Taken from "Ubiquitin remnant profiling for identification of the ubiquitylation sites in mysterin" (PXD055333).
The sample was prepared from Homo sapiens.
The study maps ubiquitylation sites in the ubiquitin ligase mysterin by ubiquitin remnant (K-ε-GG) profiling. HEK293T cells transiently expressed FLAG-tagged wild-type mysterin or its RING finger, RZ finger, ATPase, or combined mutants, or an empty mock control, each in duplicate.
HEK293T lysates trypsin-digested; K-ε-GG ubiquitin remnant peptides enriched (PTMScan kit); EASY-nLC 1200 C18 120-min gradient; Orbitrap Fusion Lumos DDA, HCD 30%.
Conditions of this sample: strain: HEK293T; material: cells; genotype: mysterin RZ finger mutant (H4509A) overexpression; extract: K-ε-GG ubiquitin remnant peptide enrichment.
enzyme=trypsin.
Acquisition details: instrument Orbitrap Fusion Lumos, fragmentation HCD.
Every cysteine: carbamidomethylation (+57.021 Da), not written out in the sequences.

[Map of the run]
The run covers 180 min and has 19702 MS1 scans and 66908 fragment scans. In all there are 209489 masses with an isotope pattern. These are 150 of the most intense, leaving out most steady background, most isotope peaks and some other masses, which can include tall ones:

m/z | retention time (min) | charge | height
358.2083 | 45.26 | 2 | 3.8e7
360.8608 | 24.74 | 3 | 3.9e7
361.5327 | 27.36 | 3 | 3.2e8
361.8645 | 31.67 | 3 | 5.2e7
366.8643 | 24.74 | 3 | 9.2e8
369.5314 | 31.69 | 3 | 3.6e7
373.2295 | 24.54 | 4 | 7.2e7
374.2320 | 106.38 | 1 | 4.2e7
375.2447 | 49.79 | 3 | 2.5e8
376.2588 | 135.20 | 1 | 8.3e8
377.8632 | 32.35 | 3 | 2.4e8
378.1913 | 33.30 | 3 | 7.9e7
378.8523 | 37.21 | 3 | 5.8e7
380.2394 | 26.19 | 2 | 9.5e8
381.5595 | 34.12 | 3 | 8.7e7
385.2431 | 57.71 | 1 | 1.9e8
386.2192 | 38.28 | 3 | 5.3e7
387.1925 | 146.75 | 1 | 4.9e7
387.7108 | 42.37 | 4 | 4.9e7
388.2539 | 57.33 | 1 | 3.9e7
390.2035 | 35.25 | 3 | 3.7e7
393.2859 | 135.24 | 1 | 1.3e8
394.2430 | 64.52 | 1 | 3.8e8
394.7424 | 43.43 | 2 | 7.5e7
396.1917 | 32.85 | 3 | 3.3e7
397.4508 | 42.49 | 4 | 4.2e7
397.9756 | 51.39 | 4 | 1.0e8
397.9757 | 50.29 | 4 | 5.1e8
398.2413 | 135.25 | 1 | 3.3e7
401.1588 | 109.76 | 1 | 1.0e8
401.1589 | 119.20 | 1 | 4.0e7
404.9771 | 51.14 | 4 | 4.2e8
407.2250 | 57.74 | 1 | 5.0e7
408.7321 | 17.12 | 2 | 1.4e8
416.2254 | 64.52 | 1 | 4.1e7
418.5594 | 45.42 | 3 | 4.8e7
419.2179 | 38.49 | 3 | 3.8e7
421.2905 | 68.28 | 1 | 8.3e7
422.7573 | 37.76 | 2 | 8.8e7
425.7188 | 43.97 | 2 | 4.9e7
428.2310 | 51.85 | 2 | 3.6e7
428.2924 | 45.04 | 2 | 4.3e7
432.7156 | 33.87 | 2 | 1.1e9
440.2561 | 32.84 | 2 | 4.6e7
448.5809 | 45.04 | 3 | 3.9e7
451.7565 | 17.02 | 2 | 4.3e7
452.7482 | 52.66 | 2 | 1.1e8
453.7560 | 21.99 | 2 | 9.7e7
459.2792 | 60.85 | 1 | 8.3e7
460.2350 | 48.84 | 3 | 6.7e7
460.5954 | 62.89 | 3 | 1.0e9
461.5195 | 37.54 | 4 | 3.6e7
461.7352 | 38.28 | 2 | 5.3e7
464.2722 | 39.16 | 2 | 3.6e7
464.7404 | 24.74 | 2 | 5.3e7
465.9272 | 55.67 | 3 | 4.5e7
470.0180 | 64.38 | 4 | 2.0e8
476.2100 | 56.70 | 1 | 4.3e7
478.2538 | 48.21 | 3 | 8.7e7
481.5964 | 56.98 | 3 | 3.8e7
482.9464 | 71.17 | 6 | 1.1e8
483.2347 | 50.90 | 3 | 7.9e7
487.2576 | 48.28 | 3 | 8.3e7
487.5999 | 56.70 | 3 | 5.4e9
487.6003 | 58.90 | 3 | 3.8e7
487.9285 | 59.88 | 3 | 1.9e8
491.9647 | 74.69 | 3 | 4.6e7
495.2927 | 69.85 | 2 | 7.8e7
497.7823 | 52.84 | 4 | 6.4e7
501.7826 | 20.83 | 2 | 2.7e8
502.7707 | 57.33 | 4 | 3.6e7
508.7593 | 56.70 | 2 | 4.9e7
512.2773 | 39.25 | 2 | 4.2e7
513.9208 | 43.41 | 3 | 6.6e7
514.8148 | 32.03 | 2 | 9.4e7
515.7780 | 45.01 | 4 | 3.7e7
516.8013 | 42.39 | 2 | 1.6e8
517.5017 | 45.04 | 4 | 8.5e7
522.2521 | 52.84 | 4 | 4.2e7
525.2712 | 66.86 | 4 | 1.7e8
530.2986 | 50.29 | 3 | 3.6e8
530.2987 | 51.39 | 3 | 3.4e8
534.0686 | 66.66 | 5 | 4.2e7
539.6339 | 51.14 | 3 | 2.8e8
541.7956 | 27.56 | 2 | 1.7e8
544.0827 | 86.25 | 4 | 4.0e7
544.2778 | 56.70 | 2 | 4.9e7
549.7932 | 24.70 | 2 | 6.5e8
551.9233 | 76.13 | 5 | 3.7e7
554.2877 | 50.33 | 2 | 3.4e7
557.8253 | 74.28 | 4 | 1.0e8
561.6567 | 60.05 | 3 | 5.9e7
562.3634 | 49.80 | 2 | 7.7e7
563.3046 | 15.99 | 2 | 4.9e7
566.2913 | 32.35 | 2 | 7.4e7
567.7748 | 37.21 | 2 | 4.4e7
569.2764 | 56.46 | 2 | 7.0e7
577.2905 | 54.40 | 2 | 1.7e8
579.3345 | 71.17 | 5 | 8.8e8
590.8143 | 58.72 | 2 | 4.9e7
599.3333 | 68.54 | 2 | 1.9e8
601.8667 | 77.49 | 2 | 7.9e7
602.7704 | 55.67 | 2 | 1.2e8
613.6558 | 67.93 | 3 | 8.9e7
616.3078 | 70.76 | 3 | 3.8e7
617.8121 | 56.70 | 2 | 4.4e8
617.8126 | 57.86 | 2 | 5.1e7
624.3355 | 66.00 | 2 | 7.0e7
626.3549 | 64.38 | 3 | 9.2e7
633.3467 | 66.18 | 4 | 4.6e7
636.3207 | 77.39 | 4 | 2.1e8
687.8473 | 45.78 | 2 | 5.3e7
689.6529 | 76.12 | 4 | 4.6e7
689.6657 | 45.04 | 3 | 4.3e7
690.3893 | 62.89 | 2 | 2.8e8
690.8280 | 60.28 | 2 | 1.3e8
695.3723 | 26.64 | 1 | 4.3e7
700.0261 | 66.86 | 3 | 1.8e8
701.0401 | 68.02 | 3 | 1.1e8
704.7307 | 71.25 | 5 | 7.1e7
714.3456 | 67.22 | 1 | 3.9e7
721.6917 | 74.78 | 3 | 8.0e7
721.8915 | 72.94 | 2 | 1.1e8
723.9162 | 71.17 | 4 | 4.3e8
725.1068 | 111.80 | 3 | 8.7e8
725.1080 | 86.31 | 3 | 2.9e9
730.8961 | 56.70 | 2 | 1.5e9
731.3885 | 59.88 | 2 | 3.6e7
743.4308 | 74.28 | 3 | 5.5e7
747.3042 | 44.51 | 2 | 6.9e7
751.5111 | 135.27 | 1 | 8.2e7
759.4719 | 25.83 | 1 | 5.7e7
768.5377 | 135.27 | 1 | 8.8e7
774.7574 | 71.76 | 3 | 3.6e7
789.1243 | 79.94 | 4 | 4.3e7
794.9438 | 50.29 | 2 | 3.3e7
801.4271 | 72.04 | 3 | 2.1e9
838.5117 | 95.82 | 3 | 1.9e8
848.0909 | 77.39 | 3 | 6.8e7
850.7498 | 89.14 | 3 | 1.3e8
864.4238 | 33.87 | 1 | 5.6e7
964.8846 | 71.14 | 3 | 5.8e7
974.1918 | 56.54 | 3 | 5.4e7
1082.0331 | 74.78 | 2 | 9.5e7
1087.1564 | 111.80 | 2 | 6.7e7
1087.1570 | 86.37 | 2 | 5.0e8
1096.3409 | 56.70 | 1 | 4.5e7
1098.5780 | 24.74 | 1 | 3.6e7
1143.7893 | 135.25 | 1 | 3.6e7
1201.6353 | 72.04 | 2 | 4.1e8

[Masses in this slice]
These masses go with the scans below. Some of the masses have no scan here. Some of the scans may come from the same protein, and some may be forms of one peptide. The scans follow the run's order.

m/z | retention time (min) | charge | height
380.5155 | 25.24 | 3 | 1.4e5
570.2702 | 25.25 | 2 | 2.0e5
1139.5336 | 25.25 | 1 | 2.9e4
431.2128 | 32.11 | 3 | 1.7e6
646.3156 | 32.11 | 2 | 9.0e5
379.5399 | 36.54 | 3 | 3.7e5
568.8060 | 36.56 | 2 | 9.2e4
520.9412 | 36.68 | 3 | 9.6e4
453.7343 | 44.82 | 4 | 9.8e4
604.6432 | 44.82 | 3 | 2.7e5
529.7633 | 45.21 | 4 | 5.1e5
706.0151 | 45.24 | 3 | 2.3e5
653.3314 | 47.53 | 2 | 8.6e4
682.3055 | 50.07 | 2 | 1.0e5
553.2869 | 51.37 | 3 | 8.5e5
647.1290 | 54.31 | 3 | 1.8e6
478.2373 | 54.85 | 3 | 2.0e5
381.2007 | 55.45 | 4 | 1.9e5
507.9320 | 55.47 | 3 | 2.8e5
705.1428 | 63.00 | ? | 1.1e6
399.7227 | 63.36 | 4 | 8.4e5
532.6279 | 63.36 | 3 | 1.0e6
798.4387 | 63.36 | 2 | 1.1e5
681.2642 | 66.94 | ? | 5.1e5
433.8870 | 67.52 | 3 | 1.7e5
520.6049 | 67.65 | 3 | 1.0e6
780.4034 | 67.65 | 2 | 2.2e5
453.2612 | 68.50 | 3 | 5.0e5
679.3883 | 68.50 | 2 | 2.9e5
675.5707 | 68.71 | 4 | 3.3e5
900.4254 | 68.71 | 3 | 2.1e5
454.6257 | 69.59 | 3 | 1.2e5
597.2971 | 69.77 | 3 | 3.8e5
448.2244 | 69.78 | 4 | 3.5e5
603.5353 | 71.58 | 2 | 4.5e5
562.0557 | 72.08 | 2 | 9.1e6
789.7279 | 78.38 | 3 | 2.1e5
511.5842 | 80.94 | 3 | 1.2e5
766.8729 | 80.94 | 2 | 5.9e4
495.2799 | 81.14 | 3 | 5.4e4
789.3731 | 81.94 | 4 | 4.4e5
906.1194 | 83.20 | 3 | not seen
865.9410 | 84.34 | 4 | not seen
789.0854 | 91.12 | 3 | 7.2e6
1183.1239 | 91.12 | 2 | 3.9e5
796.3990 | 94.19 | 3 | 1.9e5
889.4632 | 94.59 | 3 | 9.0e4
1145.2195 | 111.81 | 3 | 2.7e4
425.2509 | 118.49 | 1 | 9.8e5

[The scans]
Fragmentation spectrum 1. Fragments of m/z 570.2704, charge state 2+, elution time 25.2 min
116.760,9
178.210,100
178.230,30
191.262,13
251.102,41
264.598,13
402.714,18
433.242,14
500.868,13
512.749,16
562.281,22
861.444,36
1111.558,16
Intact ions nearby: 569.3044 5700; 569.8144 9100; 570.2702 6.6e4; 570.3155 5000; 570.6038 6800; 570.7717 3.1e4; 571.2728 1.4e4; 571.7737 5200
Annotation: 251.10 [a2]; 402.71 [y6^2+]; 433.24 [y4]; 512.75 [y8^2+]; 562.28 [y5]; 861.44 [y7]
Peptide call: DYGK[GG]ESQAK
P(correct): 0.99

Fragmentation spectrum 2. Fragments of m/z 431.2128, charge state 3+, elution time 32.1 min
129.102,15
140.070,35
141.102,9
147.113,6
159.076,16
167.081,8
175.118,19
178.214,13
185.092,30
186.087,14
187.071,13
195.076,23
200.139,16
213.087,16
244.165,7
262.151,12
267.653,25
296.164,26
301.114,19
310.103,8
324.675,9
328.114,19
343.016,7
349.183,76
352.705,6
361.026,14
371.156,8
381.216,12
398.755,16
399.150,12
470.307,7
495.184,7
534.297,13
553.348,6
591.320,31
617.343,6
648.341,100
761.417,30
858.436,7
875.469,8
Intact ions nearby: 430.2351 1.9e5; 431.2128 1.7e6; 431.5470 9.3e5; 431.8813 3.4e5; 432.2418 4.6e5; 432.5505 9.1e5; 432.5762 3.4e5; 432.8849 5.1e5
Annotation: 159.08 [internal DA-28]; 175.12 [y1]; 186.09 [internal AN]; 187.07 [internal DA]; 213.09 [b2-18]; 262.15 [y2]; 296.16 [y4^2+]; 301.11 [internal DAN]; 324.68 [y5^2+]; 328.11 [b3-18]; 349.18 [y3]; 381.22 [y6^2+]; 399.15 [b4-18]; 591.32 [y4]; 648.34 [y5]; 858.44 [y7-17]; 875.47 [y7]
Peptide call: ETDANLGK[GG]SSR
P(correct): 0.99

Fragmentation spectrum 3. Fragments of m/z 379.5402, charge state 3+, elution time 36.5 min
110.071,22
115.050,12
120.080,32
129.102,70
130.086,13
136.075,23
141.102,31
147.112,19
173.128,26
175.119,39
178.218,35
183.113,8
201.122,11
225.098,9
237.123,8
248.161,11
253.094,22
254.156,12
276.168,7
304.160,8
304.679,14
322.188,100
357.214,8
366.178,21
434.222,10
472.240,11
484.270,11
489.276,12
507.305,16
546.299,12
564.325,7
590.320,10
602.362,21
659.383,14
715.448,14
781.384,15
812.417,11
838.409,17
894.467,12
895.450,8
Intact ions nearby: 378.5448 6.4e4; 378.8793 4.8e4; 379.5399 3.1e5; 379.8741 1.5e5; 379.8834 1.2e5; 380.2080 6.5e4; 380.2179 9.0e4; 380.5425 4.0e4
Annotation: 120.08 [immonium F]; 175.12 [y1]; 322.19 [y2]; 357.21 [b3]; 472.24 [b4]; 564.33 [y3]
Peptide call: KLDDTK[GG]FR
P(correct): 0.99

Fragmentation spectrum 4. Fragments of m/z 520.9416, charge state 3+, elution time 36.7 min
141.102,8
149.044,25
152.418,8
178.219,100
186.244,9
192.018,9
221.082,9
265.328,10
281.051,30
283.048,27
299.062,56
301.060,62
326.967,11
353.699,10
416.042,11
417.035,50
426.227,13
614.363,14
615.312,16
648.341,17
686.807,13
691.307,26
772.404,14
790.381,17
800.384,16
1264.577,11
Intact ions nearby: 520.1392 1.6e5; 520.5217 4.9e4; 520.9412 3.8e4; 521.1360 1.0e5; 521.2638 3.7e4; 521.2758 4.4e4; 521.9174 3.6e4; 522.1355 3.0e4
Annotation: 615.31 [b5]; 648.34 [y5]; 800.38 [b7]
Peptide call: LRETDANLGK[GG]SSR
P(correct): 0.90

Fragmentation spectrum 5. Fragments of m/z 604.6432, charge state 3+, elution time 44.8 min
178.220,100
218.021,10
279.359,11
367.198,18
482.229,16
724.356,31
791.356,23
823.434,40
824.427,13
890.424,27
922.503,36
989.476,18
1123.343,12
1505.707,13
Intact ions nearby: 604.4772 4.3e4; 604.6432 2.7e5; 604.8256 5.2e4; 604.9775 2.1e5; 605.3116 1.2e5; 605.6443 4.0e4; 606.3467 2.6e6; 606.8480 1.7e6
Annotation: 367.20 [y3]; 482.23 [y4]; 724.36 [y5]; 791.36 [b7]; 823.43 [y6]; 890.42 [b8]; 922.50 [y7]
Peptide call: KVVGCSCVVVK[GG]DYGK
P(correct): 0.90

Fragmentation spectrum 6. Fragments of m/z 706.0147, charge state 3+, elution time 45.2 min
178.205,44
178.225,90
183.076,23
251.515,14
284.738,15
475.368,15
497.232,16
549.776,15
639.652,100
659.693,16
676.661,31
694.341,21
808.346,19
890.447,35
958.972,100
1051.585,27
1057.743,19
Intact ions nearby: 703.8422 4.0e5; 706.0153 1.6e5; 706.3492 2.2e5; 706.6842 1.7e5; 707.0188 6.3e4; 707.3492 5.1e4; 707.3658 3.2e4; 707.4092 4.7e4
Annotation: 183.08 [b2-17]; 639.65 [y14^3+]; 808.35 [b7]; 890.45 [y13^2+]; 958.97 [y14^2+]; 1051.59 [y7]
Peptide call: AQHEDQVEQYK[GG]KELEK
P(correct): 0.45
Other candidates: AQHEDQVEQYKK[GG]ELEK (prob. 0.35); none of these (prob. 0.20)
Localization is not certain.

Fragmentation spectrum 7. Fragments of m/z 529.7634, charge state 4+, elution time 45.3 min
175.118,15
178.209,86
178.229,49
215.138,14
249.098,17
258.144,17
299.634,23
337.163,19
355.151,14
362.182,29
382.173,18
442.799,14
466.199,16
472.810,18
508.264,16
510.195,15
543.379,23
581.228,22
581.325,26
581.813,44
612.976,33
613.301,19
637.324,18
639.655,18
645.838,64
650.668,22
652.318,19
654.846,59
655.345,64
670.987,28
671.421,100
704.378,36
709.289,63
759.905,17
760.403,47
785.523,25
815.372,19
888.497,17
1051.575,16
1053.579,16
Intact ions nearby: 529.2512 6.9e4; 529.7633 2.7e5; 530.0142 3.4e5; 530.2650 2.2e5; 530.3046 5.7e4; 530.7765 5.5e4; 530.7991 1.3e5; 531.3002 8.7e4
Annotation: 258.14 [y2-18]; 337.16 [b3]; 355.15 [b6^2+]; 466.20 [b4]; 510.20 [internal QHED]; 581.23 [b5]; 581.33 [y8-18^2+]; 581.81 [y8-17^2+]; 639.66 [y14^3+]; 645.84 [y9-18^2+]; 654.85 [y9^2+]; 655.35 [y9^2+ 13C]; 704.38 [y10^2+]; 709.29 [b6]; 759.91 [y11-17^2+]; 888.50 [y6]; 1051.58 [y7]
Peptide call: AQHEDQVEQYK[GG]KELEK
P(correct): 0.50
Other candidates: AQHEDQVEQYKK[GG]ELEK (prob. 0.50)
Localization is not certain.

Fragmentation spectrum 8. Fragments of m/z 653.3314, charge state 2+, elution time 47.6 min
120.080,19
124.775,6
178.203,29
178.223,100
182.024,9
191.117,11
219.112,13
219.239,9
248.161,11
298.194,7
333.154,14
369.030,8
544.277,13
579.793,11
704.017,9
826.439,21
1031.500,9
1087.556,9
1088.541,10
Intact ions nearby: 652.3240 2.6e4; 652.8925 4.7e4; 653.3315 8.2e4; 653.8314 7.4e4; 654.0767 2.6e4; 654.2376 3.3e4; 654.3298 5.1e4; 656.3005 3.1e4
Annotation: 120.08 [immonium F]; 191.12 [a2]; 219.11 [b2]; 333.15 [b3]; 544.28 [y9^2+]; 1087.56 [y9]
Peptide call: AFNSPK[GG]TGQNK
P(correct): 0.35
Other candidates: AFNSPKTGQNK[GG] (prob. 0.25); none of these (prob. 0.40)
Localization is not certain.

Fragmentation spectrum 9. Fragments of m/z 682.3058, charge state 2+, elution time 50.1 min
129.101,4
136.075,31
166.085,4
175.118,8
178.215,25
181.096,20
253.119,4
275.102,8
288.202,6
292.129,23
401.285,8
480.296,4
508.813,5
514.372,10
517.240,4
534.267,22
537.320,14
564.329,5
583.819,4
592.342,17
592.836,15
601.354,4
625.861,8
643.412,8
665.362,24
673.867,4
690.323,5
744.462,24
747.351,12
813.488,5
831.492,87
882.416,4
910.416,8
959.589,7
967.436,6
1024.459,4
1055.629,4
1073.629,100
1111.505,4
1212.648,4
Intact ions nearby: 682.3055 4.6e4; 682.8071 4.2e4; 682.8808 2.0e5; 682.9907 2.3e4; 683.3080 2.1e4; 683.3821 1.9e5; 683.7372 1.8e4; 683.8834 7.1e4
Annotation: none
Peptide call: not identified

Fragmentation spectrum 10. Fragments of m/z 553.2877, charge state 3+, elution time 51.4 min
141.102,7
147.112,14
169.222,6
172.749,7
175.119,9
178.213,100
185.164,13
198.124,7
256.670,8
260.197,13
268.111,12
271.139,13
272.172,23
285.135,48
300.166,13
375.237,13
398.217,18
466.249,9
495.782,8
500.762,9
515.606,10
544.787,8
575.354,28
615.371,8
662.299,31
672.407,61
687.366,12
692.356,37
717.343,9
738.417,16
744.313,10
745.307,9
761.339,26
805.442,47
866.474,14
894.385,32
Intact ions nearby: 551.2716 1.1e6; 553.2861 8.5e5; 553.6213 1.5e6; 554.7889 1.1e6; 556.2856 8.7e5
Annotation: 147.11 [y1]; 260.20 [y2]; 285.14 [b2]; 398.22 [b3]; 672.41 [y7]; 687.37 [y12^2+]; 744.31 [b6]
Peptide call: FHIGCEK[GG]GGANLIK
P(correct): 0.99

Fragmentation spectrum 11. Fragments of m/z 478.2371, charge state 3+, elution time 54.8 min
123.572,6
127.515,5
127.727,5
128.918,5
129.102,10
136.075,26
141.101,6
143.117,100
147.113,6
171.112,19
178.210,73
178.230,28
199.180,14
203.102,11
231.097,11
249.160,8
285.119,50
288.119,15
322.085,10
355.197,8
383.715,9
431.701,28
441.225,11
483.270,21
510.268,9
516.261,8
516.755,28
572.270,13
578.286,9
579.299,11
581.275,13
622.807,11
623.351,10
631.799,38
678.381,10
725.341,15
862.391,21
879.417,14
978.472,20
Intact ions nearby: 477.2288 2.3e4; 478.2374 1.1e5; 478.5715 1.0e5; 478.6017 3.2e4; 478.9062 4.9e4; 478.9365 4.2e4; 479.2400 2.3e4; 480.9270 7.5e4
Annotation: none
Peptide call: unknown

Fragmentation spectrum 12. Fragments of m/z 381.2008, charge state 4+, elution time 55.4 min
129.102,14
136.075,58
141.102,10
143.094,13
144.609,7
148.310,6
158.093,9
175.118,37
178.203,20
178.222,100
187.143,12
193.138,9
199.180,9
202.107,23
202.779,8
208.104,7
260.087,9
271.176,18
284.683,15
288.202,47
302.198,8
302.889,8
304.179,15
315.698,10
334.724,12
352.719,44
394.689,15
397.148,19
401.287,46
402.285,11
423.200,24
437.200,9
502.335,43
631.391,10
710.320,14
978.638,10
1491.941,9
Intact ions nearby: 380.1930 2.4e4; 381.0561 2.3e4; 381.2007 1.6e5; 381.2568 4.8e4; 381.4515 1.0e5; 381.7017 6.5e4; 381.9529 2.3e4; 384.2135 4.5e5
Annotation: 136.08 [immonium Y]; 158.09 [y1-17]; 175.12 [y1]; 260.09 [internal SGD]; 271.18 [y2-17]; 288.20 [y2]; 397.15 [internal HSGD]; 401.29 [y3]; 437.20 [b7^2+]; 502.34 [y4]; 631.39 [y5-18]; 710.32 [b6]
Peptide call: AK[GG]HSGDYFTLLR
P(correct): 0.99

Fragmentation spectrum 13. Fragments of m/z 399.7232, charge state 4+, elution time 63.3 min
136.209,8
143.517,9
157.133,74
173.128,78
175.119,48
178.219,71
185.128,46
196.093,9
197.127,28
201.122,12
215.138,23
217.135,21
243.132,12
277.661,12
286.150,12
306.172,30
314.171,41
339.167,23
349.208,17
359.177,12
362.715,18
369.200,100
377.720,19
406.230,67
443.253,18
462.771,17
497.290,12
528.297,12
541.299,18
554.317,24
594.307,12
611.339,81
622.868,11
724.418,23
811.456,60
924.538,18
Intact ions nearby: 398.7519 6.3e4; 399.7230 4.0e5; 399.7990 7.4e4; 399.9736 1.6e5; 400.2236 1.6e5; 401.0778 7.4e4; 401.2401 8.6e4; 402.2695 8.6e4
Annotation: 157.13 [a2]; 173.13 [internal LS-28]; 175.12 [y1]; 185.13 [b2]; 201.12 [internal LS]; 215.14 [internal LE-28]; 243.13 [internal LE]; 306.17 [y4^2+]; 314.17 [b3]; 359.18 [internal LNM]; 362.72 [y5^2+]; 369.20 [y3]; 406.23 [y6^2+]; 462.77 [y7^2+]; 528.30 [y8^2+]; 541.30 [b5]; 594.31 [y4-17]; 611.34 [y4]; 724.42 [y5]; 811.46 [y6]; 924.54 [y7]
Peptide call: ALELNMLSLK[GG]GHR
P(correct): 0.99

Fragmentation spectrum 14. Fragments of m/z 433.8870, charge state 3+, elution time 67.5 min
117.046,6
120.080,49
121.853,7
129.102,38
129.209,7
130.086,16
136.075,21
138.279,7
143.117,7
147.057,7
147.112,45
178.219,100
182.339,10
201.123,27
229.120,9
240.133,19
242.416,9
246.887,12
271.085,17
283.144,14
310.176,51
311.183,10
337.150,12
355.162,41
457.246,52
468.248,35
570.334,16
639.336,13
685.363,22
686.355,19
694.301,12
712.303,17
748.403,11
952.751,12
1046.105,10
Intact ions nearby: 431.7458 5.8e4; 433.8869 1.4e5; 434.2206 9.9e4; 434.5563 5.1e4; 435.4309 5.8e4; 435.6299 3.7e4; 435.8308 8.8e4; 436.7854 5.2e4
Annotation: 120.08 [immonium F]; 129.10 [y1-18]; 130.09 [y1-17]; 136.08 [immonium Y]; 147.11 [y1]; 201.12 [internal DL-28]; 229.12 [internal DL]; 240.13 [b2-18]; 310.18 [y2]; 355.16 [b3-18]; 457.25 [y3]; 468.25 [b4-18]; 570.33 [y4]; 685.36 [y5]; 712.30 [b6-18]
Peptide call: EKDLEDLFYK
P(correct): 0.99

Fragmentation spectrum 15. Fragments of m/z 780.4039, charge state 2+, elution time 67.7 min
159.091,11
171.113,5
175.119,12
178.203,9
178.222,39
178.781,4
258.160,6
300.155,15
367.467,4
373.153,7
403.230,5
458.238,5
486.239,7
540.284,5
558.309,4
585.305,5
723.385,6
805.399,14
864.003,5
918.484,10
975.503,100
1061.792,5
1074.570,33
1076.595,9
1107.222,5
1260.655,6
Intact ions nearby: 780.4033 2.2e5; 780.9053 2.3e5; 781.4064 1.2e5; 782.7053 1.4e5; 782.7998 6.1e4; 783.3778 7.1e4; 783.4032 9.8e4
Annotation: 159.09 [immonium W]; 171.11 [b2]; 175.12 [y1]; 300.16 [b3]; 373.15 [internal GEW]; 403.23 [y3]; 458.24 [a4]; 486.24 [b4]; 585.31 [b5]; 805.40 [y5]; 918.48 [y6]; 975.50 [y7]; 1074.57 [y8]; 1260.66 [y9]
Peptide call: LGEWVGLCK[GG]IDR
P(correct): 0.99

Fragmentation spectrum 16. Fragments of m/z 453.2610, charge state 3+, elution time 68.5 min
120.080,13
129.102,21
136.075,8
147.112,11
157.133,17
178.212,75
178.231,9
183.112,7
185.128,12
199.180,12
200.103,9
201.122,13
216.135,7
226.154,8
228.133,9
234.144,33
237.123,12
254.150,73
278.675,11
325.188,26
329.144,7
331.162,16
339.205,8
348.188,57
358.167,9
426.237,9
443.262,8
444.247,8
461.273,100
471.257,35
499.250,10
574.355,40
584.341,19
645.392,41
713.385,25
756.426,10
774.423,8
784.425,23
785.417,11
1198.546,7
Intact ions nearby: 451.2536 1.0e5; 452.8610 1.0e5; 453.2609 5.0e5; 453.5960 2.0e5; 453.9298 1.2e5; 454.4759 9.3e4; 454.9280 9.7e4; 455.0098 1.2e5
Annotation: 129.10 [y1-18]; 147.11 [y1]; 157.13 [internal AL-28]; 185.13 [internal AL]; 216.14 [y2-18]; 228.13 [internal LN]; 234.14 [y2]; 278.68 [y5-18^2+]; 331.16 [y3-17]; 339.21 [b2-17]; 348.19 [y3]; 443.26 [a3]; 444.25 [y4-17]; 461.27 [y4]; 471.26 [b3]; 574.36 [y5]; 584.34 [b4]; 645.39 [y6]; 713.39 [b5]; 756.43 [y7-18]; 784.43 [b6]
Peptide call: LK[GG]DLEALLNSK
P(correct): 0.99

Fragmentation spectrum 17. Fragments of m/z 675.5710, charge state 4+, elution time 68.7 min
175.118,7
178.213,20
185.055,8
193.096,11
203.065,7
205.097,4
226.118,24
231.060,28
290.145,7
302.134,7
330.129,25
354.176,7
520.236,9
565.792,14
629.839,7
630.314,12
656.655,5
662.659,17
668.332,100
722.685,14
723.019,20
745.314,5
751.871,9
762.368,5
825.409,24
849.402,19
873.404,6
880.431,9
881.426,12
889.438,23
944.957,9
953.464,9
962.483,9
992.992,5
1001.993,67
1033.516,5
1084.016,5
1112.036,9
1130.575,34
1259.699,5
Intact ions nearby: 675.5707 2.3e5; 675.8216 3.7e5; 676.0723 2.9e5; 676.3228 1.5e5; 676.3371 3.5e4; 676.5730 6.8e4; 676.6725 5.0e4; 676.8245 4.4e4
Annotation: 175.12 [y1]; 203.07 [a2]; 205.10 [internal FG]; 226.12 [internal PQ]; 231.06 [b2]; 290.15 [y2]; 302.13 [a3]; 330.13 [b3]; 354.18 [internal PQQ]; 520.24 [y4]; 565.79 [y9^2+]; 629.84 [y10^2+]; 668.33 [y16^3+]; 722.69 [y17^3+]; 723.02 [y17^3+ 13C]; 745.31 [internal PQQFED]; 751.87 [y12^2+]; 762.37 [y5]; 825.41 [y13^2+]; 849.40 [y6]; 880.43 [y14-18^2+]; 889.44 [y14^2+]; 944.96 [y15-17^2+]; 953.46 [y15^2+]; 962.48 [y7]; 992.99 [y16-18^2+]; 1001.99 [y16^2+]; 1033.52 [y8]; 1112.04 [y18^2+]; 1130.58 [y9]
Peptide call: DDVFGYPQQFEDKPALSK[GG]TEDR
P(correct): 0.99

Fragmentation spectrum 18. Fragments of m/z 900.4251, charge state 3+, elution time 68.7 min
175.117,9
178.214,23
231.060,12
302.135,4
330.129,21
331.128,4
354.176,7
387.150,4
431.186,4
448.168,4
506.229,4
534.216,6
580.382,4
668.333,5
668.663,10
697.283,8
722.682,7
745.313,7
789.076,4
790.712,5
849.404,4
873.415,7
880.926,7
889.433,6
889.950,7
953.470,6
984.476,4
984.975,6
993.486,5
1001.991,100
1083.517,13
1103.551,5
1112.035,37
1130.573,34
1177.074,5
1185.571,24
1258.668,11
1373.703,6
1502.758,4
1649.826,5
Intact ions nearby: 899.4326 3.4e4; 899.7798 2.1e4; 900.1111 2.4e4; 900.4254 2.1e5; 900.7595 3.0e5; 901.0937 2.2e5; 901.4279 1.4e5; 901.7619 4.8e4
The same neutral mass as scan 17, at another charge and at about the same time. The peaks in common include scan 17's b3, y1, y6, y9, y14^2+, y15^2+, y16^2+ and y18^2+.
Annotation: 175.12 [y1]; 231.06 [b2]; 302.14 [a3]; 330.13 [b3]; 354.18 [internal PQQ]; 534.22 [b5]; 697.28 [b6]; 745.31 [internal PQQFED]; 790.71 [y19^3+]; 849.40 [y6]; 880.93 [y14-17^2+]; 889.43 [y14^2+]; 953.47 [y15^2+]; 993.49 [y16-17^2+]; 1001.99 [y16^2+]; 1083.52 [y17^2+]; 1112.04 [y18^2+]; 1130.57 [y9]; 1177.07 [y19-17^2+]; 1185.57 [y19^2+]; 1258.67 [y10]; 1373.70 [y11]; 1502.76 [y12]; 1649.83 [y13]
Peptide call: DDVFGYPQQFEDKPALSK[GG]TEDR
P(correct): 0.99

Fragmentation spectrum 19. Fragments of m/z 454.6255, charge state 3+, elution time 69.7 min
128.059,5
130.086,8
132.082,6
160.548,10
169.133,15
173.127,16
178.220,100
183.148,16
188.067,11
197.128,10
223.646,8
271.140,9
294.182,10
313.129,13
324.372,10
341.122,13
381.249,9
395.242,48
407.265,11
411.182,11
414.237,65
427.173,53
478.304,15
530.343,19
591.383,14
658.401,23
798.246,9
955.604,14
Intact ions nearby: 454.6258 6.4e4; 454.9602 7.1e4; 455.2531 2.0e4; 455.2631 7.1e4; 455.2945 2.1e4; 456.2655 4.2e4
Annotation: 183.15 [a2]; 294.18 [internal PPV]; 381.25 [internal PVLA]; 407.27 [b4]; 478.30 [y7^2+]; 530.34 [y3]; 591.38 [b6]; 658.40 [y4]; 955.60 [y7]
Peptide call: LPPVLAIQLK[GG]R
P(correct): 0.90

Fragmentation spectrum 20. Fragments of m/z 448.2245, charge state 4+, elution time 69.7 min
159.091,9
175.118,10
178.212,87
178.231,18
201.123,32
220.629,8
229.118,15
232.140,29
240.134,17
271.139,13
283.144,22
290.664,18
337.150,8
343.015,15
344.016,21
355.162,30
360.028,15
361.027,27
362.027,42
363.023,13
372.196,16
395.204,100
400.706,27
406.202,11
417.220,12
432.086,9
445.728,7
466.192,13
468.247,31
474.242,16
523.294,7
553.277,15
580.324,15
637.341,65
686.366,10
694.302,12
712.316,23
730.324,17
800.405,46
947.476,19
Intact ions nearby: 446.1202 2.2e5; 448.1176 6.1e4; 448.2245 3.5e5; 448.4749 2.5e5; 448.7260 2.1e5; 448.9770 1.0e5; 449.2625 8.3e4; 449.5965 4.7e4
Relative to scan 14, the neutral mass is about 490.23 Da heavier. Moved by the same mass: scan 14's y1 to 637.34 (y4 here), y2 to 800.41 (y5 here), y3 to 947.48 (y6 here).
Annotation: 175.12 [y1]; 201.12 [internal DL-28]; 229.12 [internal DL]; 232.14 [y2]; 240.13 [b2-18]; 355.16 [b3-18]; 395.20 [y3]; 400.71 [y5^2+]; 468.25 [b4-18]; 474.24 [y6^2+]; 553.28 [internal FYK[GG]]; 637.34 [y4]; 712.32 [b6-18]; 730.32 [b6]; 800.41 [y5]; 947.48 [y6]
Peptide call: EKDLEDLFYK[GG]YGR
P(correct): 0.99

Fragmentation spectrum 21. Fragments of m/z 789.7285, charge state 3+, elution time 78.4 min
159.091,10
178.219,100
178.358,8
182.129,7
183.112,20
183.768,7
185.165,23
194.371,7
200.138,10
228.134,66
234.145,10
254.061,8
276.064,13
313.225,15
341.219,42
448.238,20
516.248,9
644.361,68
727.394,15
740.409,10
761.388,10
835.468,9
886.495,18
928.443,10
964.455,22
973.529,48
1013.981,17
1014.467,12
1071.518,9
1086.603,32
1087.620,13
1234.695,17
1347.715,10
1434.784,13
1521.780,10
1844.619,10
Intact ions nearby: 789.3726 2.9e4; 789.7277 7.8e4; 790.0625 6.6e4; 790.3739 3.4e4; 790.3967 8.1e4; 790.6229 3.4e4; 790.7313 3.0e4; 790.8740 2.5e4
Annotation: 200.14 [a3]; 228.13 [b3]; 234.15 [y2]; 276.06 [internal CD]; 313.23 [a4]; 341.22 [b4]; 448.24 [y4]; 644.36 [y6]; 761.39 [y13^2+]; 886.50 [y7]; 964.46 [y16^2+]; 973.53 [y8]; 1013.98 [y17^2+]; 1086.60 [y9]; 1347.72 [y11]; 1521.78 [y13]
Peptide call: GAVLVCDMSSNFLSK[GG]PVDVSK
P(correct): 0.99

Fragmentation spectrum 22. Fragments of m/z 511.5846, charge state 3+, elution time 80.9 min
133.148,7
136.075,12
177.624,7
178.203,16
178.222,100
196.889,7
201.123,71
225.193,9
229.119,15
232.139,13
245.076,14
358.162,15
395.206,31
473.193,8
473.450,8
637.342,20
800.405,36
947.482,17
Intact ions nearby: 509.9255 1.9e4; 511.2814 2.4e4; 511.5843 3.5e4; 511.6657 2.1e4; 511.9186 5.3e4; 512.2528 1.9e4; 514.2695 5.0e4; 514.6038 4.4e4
Relative to scan 20, the neutral mass is about 257.14 Da lighter. Shared peaks include scan 20's y2, y3, y4, y5 and y6. Shifted by that mass: scan 20's b6 to 473.19 (b4 here).
Annotation: 136.08 [immonium Y]; 201.12 [a2]; 229.12 [b2]; 232.14 [y2]; 245.08 [internal ED]; 358.16 [b3]; 395.21 [y3]; 473.19 [b4]; 637.34 [y4]; 800.41 [y5]; 947.48 [y6]
Peptide call: DLEDLFYK[GG]YGR
P(correct): 0.99

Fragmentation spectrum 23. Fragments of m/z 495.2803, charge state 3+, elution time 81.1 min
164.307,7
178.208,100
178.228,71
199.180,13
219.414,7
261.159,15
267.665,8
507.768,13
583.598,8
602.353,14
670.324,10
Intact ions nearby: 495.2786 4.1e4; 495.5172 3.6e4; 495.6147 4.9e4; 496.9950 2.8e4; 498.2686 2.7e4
Annotation: 261.16 [y2]; 602.35 [y5]; 670.32 [b5]
Peptide call: SPK[GG]GWLVDLLNK
P(correct): 0.45
Other candidates: SPK[GG]GWLVDLINK (prob. 0.45)
The sequence fits with Ile and with Leu.

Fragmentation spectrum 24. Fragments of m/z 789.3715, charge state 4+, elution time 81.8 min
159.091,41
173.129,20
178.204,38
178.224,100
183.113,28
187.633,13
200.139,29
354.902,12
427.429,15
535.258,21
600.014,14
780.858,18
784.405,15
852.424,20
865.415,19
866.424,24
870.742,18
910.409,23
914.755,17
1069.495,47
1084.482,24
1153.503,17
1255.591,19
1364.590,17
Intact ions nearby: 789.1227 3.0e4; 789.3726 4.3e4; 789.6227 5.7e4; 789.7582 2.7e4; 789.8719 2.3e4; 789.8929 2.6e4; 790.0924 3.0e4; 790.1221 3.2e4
Annotation: none
Peptide call: not identified

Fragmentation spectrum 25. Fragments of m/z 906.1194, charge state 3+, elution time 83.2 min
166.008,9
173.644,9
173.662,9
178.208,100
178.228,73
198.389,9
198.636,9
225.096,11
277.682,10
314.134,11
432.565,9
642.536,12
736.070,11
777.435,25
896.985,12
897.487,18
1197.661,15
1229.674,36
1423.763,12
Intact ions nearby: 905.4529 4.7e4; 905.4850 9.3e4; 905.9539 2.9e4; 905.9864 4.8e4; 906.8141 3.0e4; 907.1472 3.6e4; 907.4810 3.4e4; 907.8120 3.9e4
Annotation: none
Peptide call: none found

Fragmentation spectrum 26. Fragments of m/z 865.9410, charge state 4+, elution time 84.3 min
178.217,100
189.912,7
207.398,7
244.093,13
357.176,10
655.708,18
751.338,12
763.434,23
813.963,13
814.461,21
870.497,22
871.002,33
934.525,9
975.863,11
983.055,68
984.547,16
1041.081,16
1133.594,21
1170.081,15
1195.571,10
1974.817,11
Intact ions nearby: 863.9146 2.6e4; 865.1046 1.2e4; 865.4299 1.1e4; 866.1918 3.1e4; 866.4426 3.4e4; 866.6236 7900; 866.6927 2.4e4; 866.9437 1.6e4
Annotation: 244.09 [b2]; 357.18 [b3]; 655.71 [y16^3+]; 763.43 [y12^2+]; 813.96 [y13^2+]; 814.46 [y13^2+ 13C]; 870.50 [y14^2+]; 871.00 [y14^2+ 13C]; 934.53 [y15^2+]; 983.06 [y16^2+]; 1133.59 [y18^2+]; 1170.08 [b19-18^2+]
Peptide call: DQLYQQQYQWDPQLTPARPQGLFEK[GG]LR
P(correct): 0.90

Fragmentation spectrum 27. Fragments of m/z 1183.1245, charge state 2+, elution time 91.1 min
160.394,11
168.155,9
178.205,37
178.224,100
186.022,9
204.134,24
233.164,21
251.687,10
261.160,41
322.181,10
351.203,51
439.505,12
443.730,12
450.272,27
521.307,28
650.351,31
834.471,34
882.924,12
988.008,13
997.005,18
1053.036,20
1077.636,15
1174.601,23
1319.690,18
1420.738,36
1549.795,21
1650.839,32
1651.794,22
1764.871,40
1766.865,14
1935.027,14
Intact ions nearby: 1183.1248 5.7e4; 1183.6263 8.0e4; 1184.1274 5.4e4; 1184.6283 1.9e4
Annotation: 204.13 [y2]; 233.16 [a2]; 261.16 [b2]; 351.20 [y3]; 450.27 [y4]; 521.31 [y5]; 650.35 [y6]; 834.47 [y8]; 1053.04 [y19^2+]; 1174.60 [precursor-17^2+]; 1319.69 [y11]; 1420.74 [y12]; 1549.80 [y13]; 1650.84 [y14]; 1764.87 [y15]
Peptide call: LFIGGLNTETNEK[GG]ALEAVFGK
P(correct): 0.99

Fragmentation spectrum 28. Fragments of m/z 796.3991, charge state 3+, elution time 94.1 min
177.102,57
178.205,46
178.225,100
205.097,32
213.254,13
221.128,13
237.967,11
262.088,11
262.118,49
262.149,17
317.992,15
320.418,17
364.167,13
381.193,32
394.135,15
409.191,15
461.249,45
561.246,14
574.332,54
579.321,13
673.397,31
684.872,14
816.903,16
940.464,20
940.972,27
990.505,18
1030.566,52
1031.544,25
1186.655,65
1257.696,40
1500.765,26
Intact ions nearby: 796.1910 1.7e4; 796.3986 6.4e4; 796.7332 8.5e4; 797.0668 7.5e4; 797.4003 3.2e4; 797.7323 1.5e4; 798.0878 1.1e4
Annotation: 177.10 [a2]; 205.10 [b2]; 262.12 [b3]; 262.15 [y2]; 381.19 [a4]; 409.19 [b4]; 461.25 [y4]; 574.33 [y5]; 673.40 [y6]; 684.87 [y12-17^2+]; 940.46 [y16^2+]; 940.97 [y16^2+ 13C]; 990.51 [b18-18^2+]; 1030.57 [y8]; 1186.66 [y10]; 1257.70 [y11]; 1500.77 [y13]
Peptide call: GFGFVTFMDQAGVDK[GG]VLAQSR
P(correct): 0.99

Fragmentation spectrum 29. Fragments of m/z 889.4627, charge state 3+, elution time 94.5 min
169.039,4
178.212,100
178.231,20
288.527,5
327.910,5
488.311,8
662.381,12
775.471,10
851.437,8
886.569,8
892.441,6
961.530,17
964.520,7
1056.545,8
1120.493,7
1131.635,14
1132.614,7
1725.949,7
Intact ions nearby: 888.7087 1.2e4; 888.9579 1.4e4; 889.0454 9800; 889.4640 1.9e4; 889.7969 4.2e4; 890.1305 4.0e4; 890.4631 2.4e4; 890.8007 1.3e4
Annotation: 662.38 [y6]; 775.47 [y7]; 851.44 [b6]; 961.53 [y9]; 964.52 [b7]; 1131.64 [y11]
Peptide call: [Gln->pyro-Glu]-QQQQK[GG]IIQEQDAGLDALSSIISR
P(correct): 0.90

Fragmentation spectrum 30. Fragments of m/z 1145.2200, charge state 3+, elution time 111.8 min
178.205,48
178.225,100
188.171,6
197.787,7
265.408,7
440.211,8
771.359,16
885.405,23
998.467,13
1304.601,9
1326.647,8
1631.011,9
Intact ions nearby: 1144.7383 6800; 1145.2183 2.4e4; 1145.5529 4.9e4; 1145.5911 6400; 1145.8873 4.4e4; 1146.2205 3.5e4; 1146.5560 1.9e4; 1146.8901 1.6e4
Annotation: 440.21 [internal PIND]; 771.36 [y7]; 885.41 [y8]; 998.47 [y9]
Peptide call: DK[GG]LDTLVDFPINDLDMSEFLINPNAGPCR
P(correct): 0.60
Other candidates: none of these (prob. 0.40)

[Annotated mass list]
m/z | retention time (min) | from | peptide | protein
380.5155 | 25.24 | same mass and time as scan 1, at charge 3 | DYGK[GG]ESQAK | RPS12
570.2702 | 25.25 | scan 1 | DYGK[GG]ESQAK | RPS12
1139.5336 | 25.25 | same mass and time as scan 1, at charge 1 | DYGK[GG]ESQAK | RPS12
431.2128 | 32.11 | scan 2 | ETDANLGK[GG]SSR | VTI1A
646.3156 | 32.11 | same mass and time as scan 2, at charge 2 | ETDANLGK[GG]SSR | VTI1A
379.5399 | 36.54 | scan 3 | KLDDTK[GG]FR | SRSF9
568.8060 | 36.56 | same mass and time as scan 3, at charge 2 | KLDDTK[GG]FR | SRSF9
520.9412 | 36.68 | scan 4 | LRETDANLGK[GG]SSR | VTI1A
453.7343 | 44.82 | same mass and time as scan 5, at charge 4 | KVVGCSCVVVK[GG]DYGK | RPS12
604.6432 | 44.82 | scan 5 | KVVGCSCVVVK[GG]DYGK | RPS12
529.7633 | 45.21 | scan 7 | AQHEDQVEQYK[GG]KELEK (site uncertain) | LMNA
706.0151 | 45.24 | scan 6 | AQHEDQVEQYK[GG]KELEK (site uncertain) | LMNA
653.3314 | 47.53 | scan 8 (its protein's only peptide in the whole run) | AFNSPK[GG]TGQNK (only a guess) | MYNN, if the peptide is right (rests on one peptide)
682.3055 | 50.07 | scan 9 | unknown | -
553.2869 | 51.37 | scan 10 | FHIGCEK[GG]GGANLIK | USP9X
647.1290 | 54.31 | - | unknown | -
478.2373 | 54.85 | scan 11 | unknown | -
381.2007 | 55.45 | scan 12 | AK[GG]HSGDYFTLLR | USP9X
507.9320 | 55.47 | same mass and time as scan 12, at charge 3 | AK[GG]HSGDYFTLLR | USP9X
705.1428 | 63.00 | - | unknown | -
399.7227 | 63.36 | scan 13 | ALELNMLSLK[GG]GHR | PSAT1
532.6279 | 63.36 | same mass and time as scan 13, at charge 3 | ALELNMLSLK[GG]GHR | PSAT1
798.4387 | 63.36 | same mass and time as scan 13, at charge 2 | ALELNMLSLK[GG]GHR | PSAT1
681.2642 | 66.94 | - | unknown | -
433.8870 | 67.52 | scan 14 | EKDLEDLFYK | SRSF9
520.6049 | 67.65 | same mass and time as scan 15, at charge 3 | LGEWVGLCK[GG]IDR | RPS12
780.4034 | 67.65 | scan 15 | LGEWVGLCK[GG]IDR | RPS12
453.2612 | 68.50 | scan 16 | LK[GG]DLEALLNSK | LMNA
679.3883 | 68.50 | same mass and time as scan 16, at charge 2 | LK[GG]DLEALLNSK | LMNA
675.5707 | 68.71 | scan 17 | DDVFGYPQQFEDKPALSK[GG]TEDR | USP9X
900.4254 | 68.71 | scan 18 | DDVFGYPQQFEDKPALSK[GG]TEDR | USP9X
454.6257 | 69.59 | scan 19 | LPPVLAIQLK[GG]R | USP9X
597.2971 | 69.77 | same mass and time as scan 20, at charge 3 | EKDLEDLFYK[GG]YGR | SRSF9
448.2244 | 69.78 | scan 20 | EKDLEDLFYK[GG]YGR | SRSF9
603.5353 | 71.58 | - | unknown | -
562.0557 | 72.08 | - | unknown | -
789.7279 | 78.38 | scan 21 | GAVLVCDMSSNFLSK[GG]PVDVSK | PSAT1
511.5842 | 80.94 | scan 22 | DLEDLFYK[GG]YGR | SRSF9
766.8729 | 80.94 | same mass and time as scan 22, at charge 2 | DLEDLFYK[GG]YGR | SRSF9
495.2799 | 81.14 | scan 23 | SPK[GG]GWLVDLLNK (I or L uncertain) | USP9X (or a close relative)
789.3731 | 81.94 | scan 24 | unknown | -
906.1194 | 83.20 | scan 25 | unknown | -
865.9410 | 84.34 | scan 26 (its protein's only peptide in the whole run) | DQLYQQQYQWDPQLTPARPQGLFEK[GG]LR | FAM83H (rests on one peptide)
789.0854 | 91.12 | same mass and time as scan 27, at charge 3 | LFIGGLNTETNEK[GG]ALEAVFGK | RBMX
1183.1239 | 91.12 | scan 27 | LFIGGLNTETNEK[GG]ALEAVFGK | RBMX
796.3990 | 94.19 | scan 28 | GFGFVTFMDQAGVDK[GG]VLAQSR | MSI1
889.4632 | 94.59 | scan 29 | [Gln->pyro-Glu]-QQQQK[GG]IIQEQDAGLDALSSIISR | STX8
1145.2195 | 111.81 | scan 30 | DK[GG]LDTLVDFPINDLDMSEFLINPNAGPCR (uncertain) | USP15, if the peptide is right
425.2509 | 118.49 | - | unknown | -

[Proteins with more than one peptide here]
- Scans 1, 5 and 15: 3 peptides of Small ribosomal subunit protein eS12 (RPS12, P25398). These scans cover residues 85-96 and 102-121 of its 132 residues.
- Scans 2 and 4: 2 peptides of Vesicle transport through interaction with t-SNAREs homolog 1A (VTI1A, Q96AJ9). These scans cover residues 167-179 of its 217 residues.
- Scans 3, 14, 20 and 22: 4 peptides of Serine/arginine-rich splicing factor 9 (SRSF9, Q13242). These scans cover residues 27-39 and 164-171 of its 221 residues.
- Scans 6, 7 and 16: 2 peptides of Prelamin-A/C (LMNA, P02545). These scans cover residues 134-144 and 250-265 of its 664 residues.
- Scans 10, 12, 17, 18, 19 and 23: 5 peptides of Ubiquitin carboxyl-terminal hydrolase 9X (USP9X, Q93008). These scans cover residues 216-227, 1369-1380, 1447-1460, 1615-1636 and 1789-1799 of its 2554 residues. 1 of the peptides could also come from a close relative.
- Scans 13 and 21: 2 peptides of Phosphoserine aminotransferase (PSAT1, Q9Y617). These scans cover residues 170-190 and 324-336 of its 370 residues.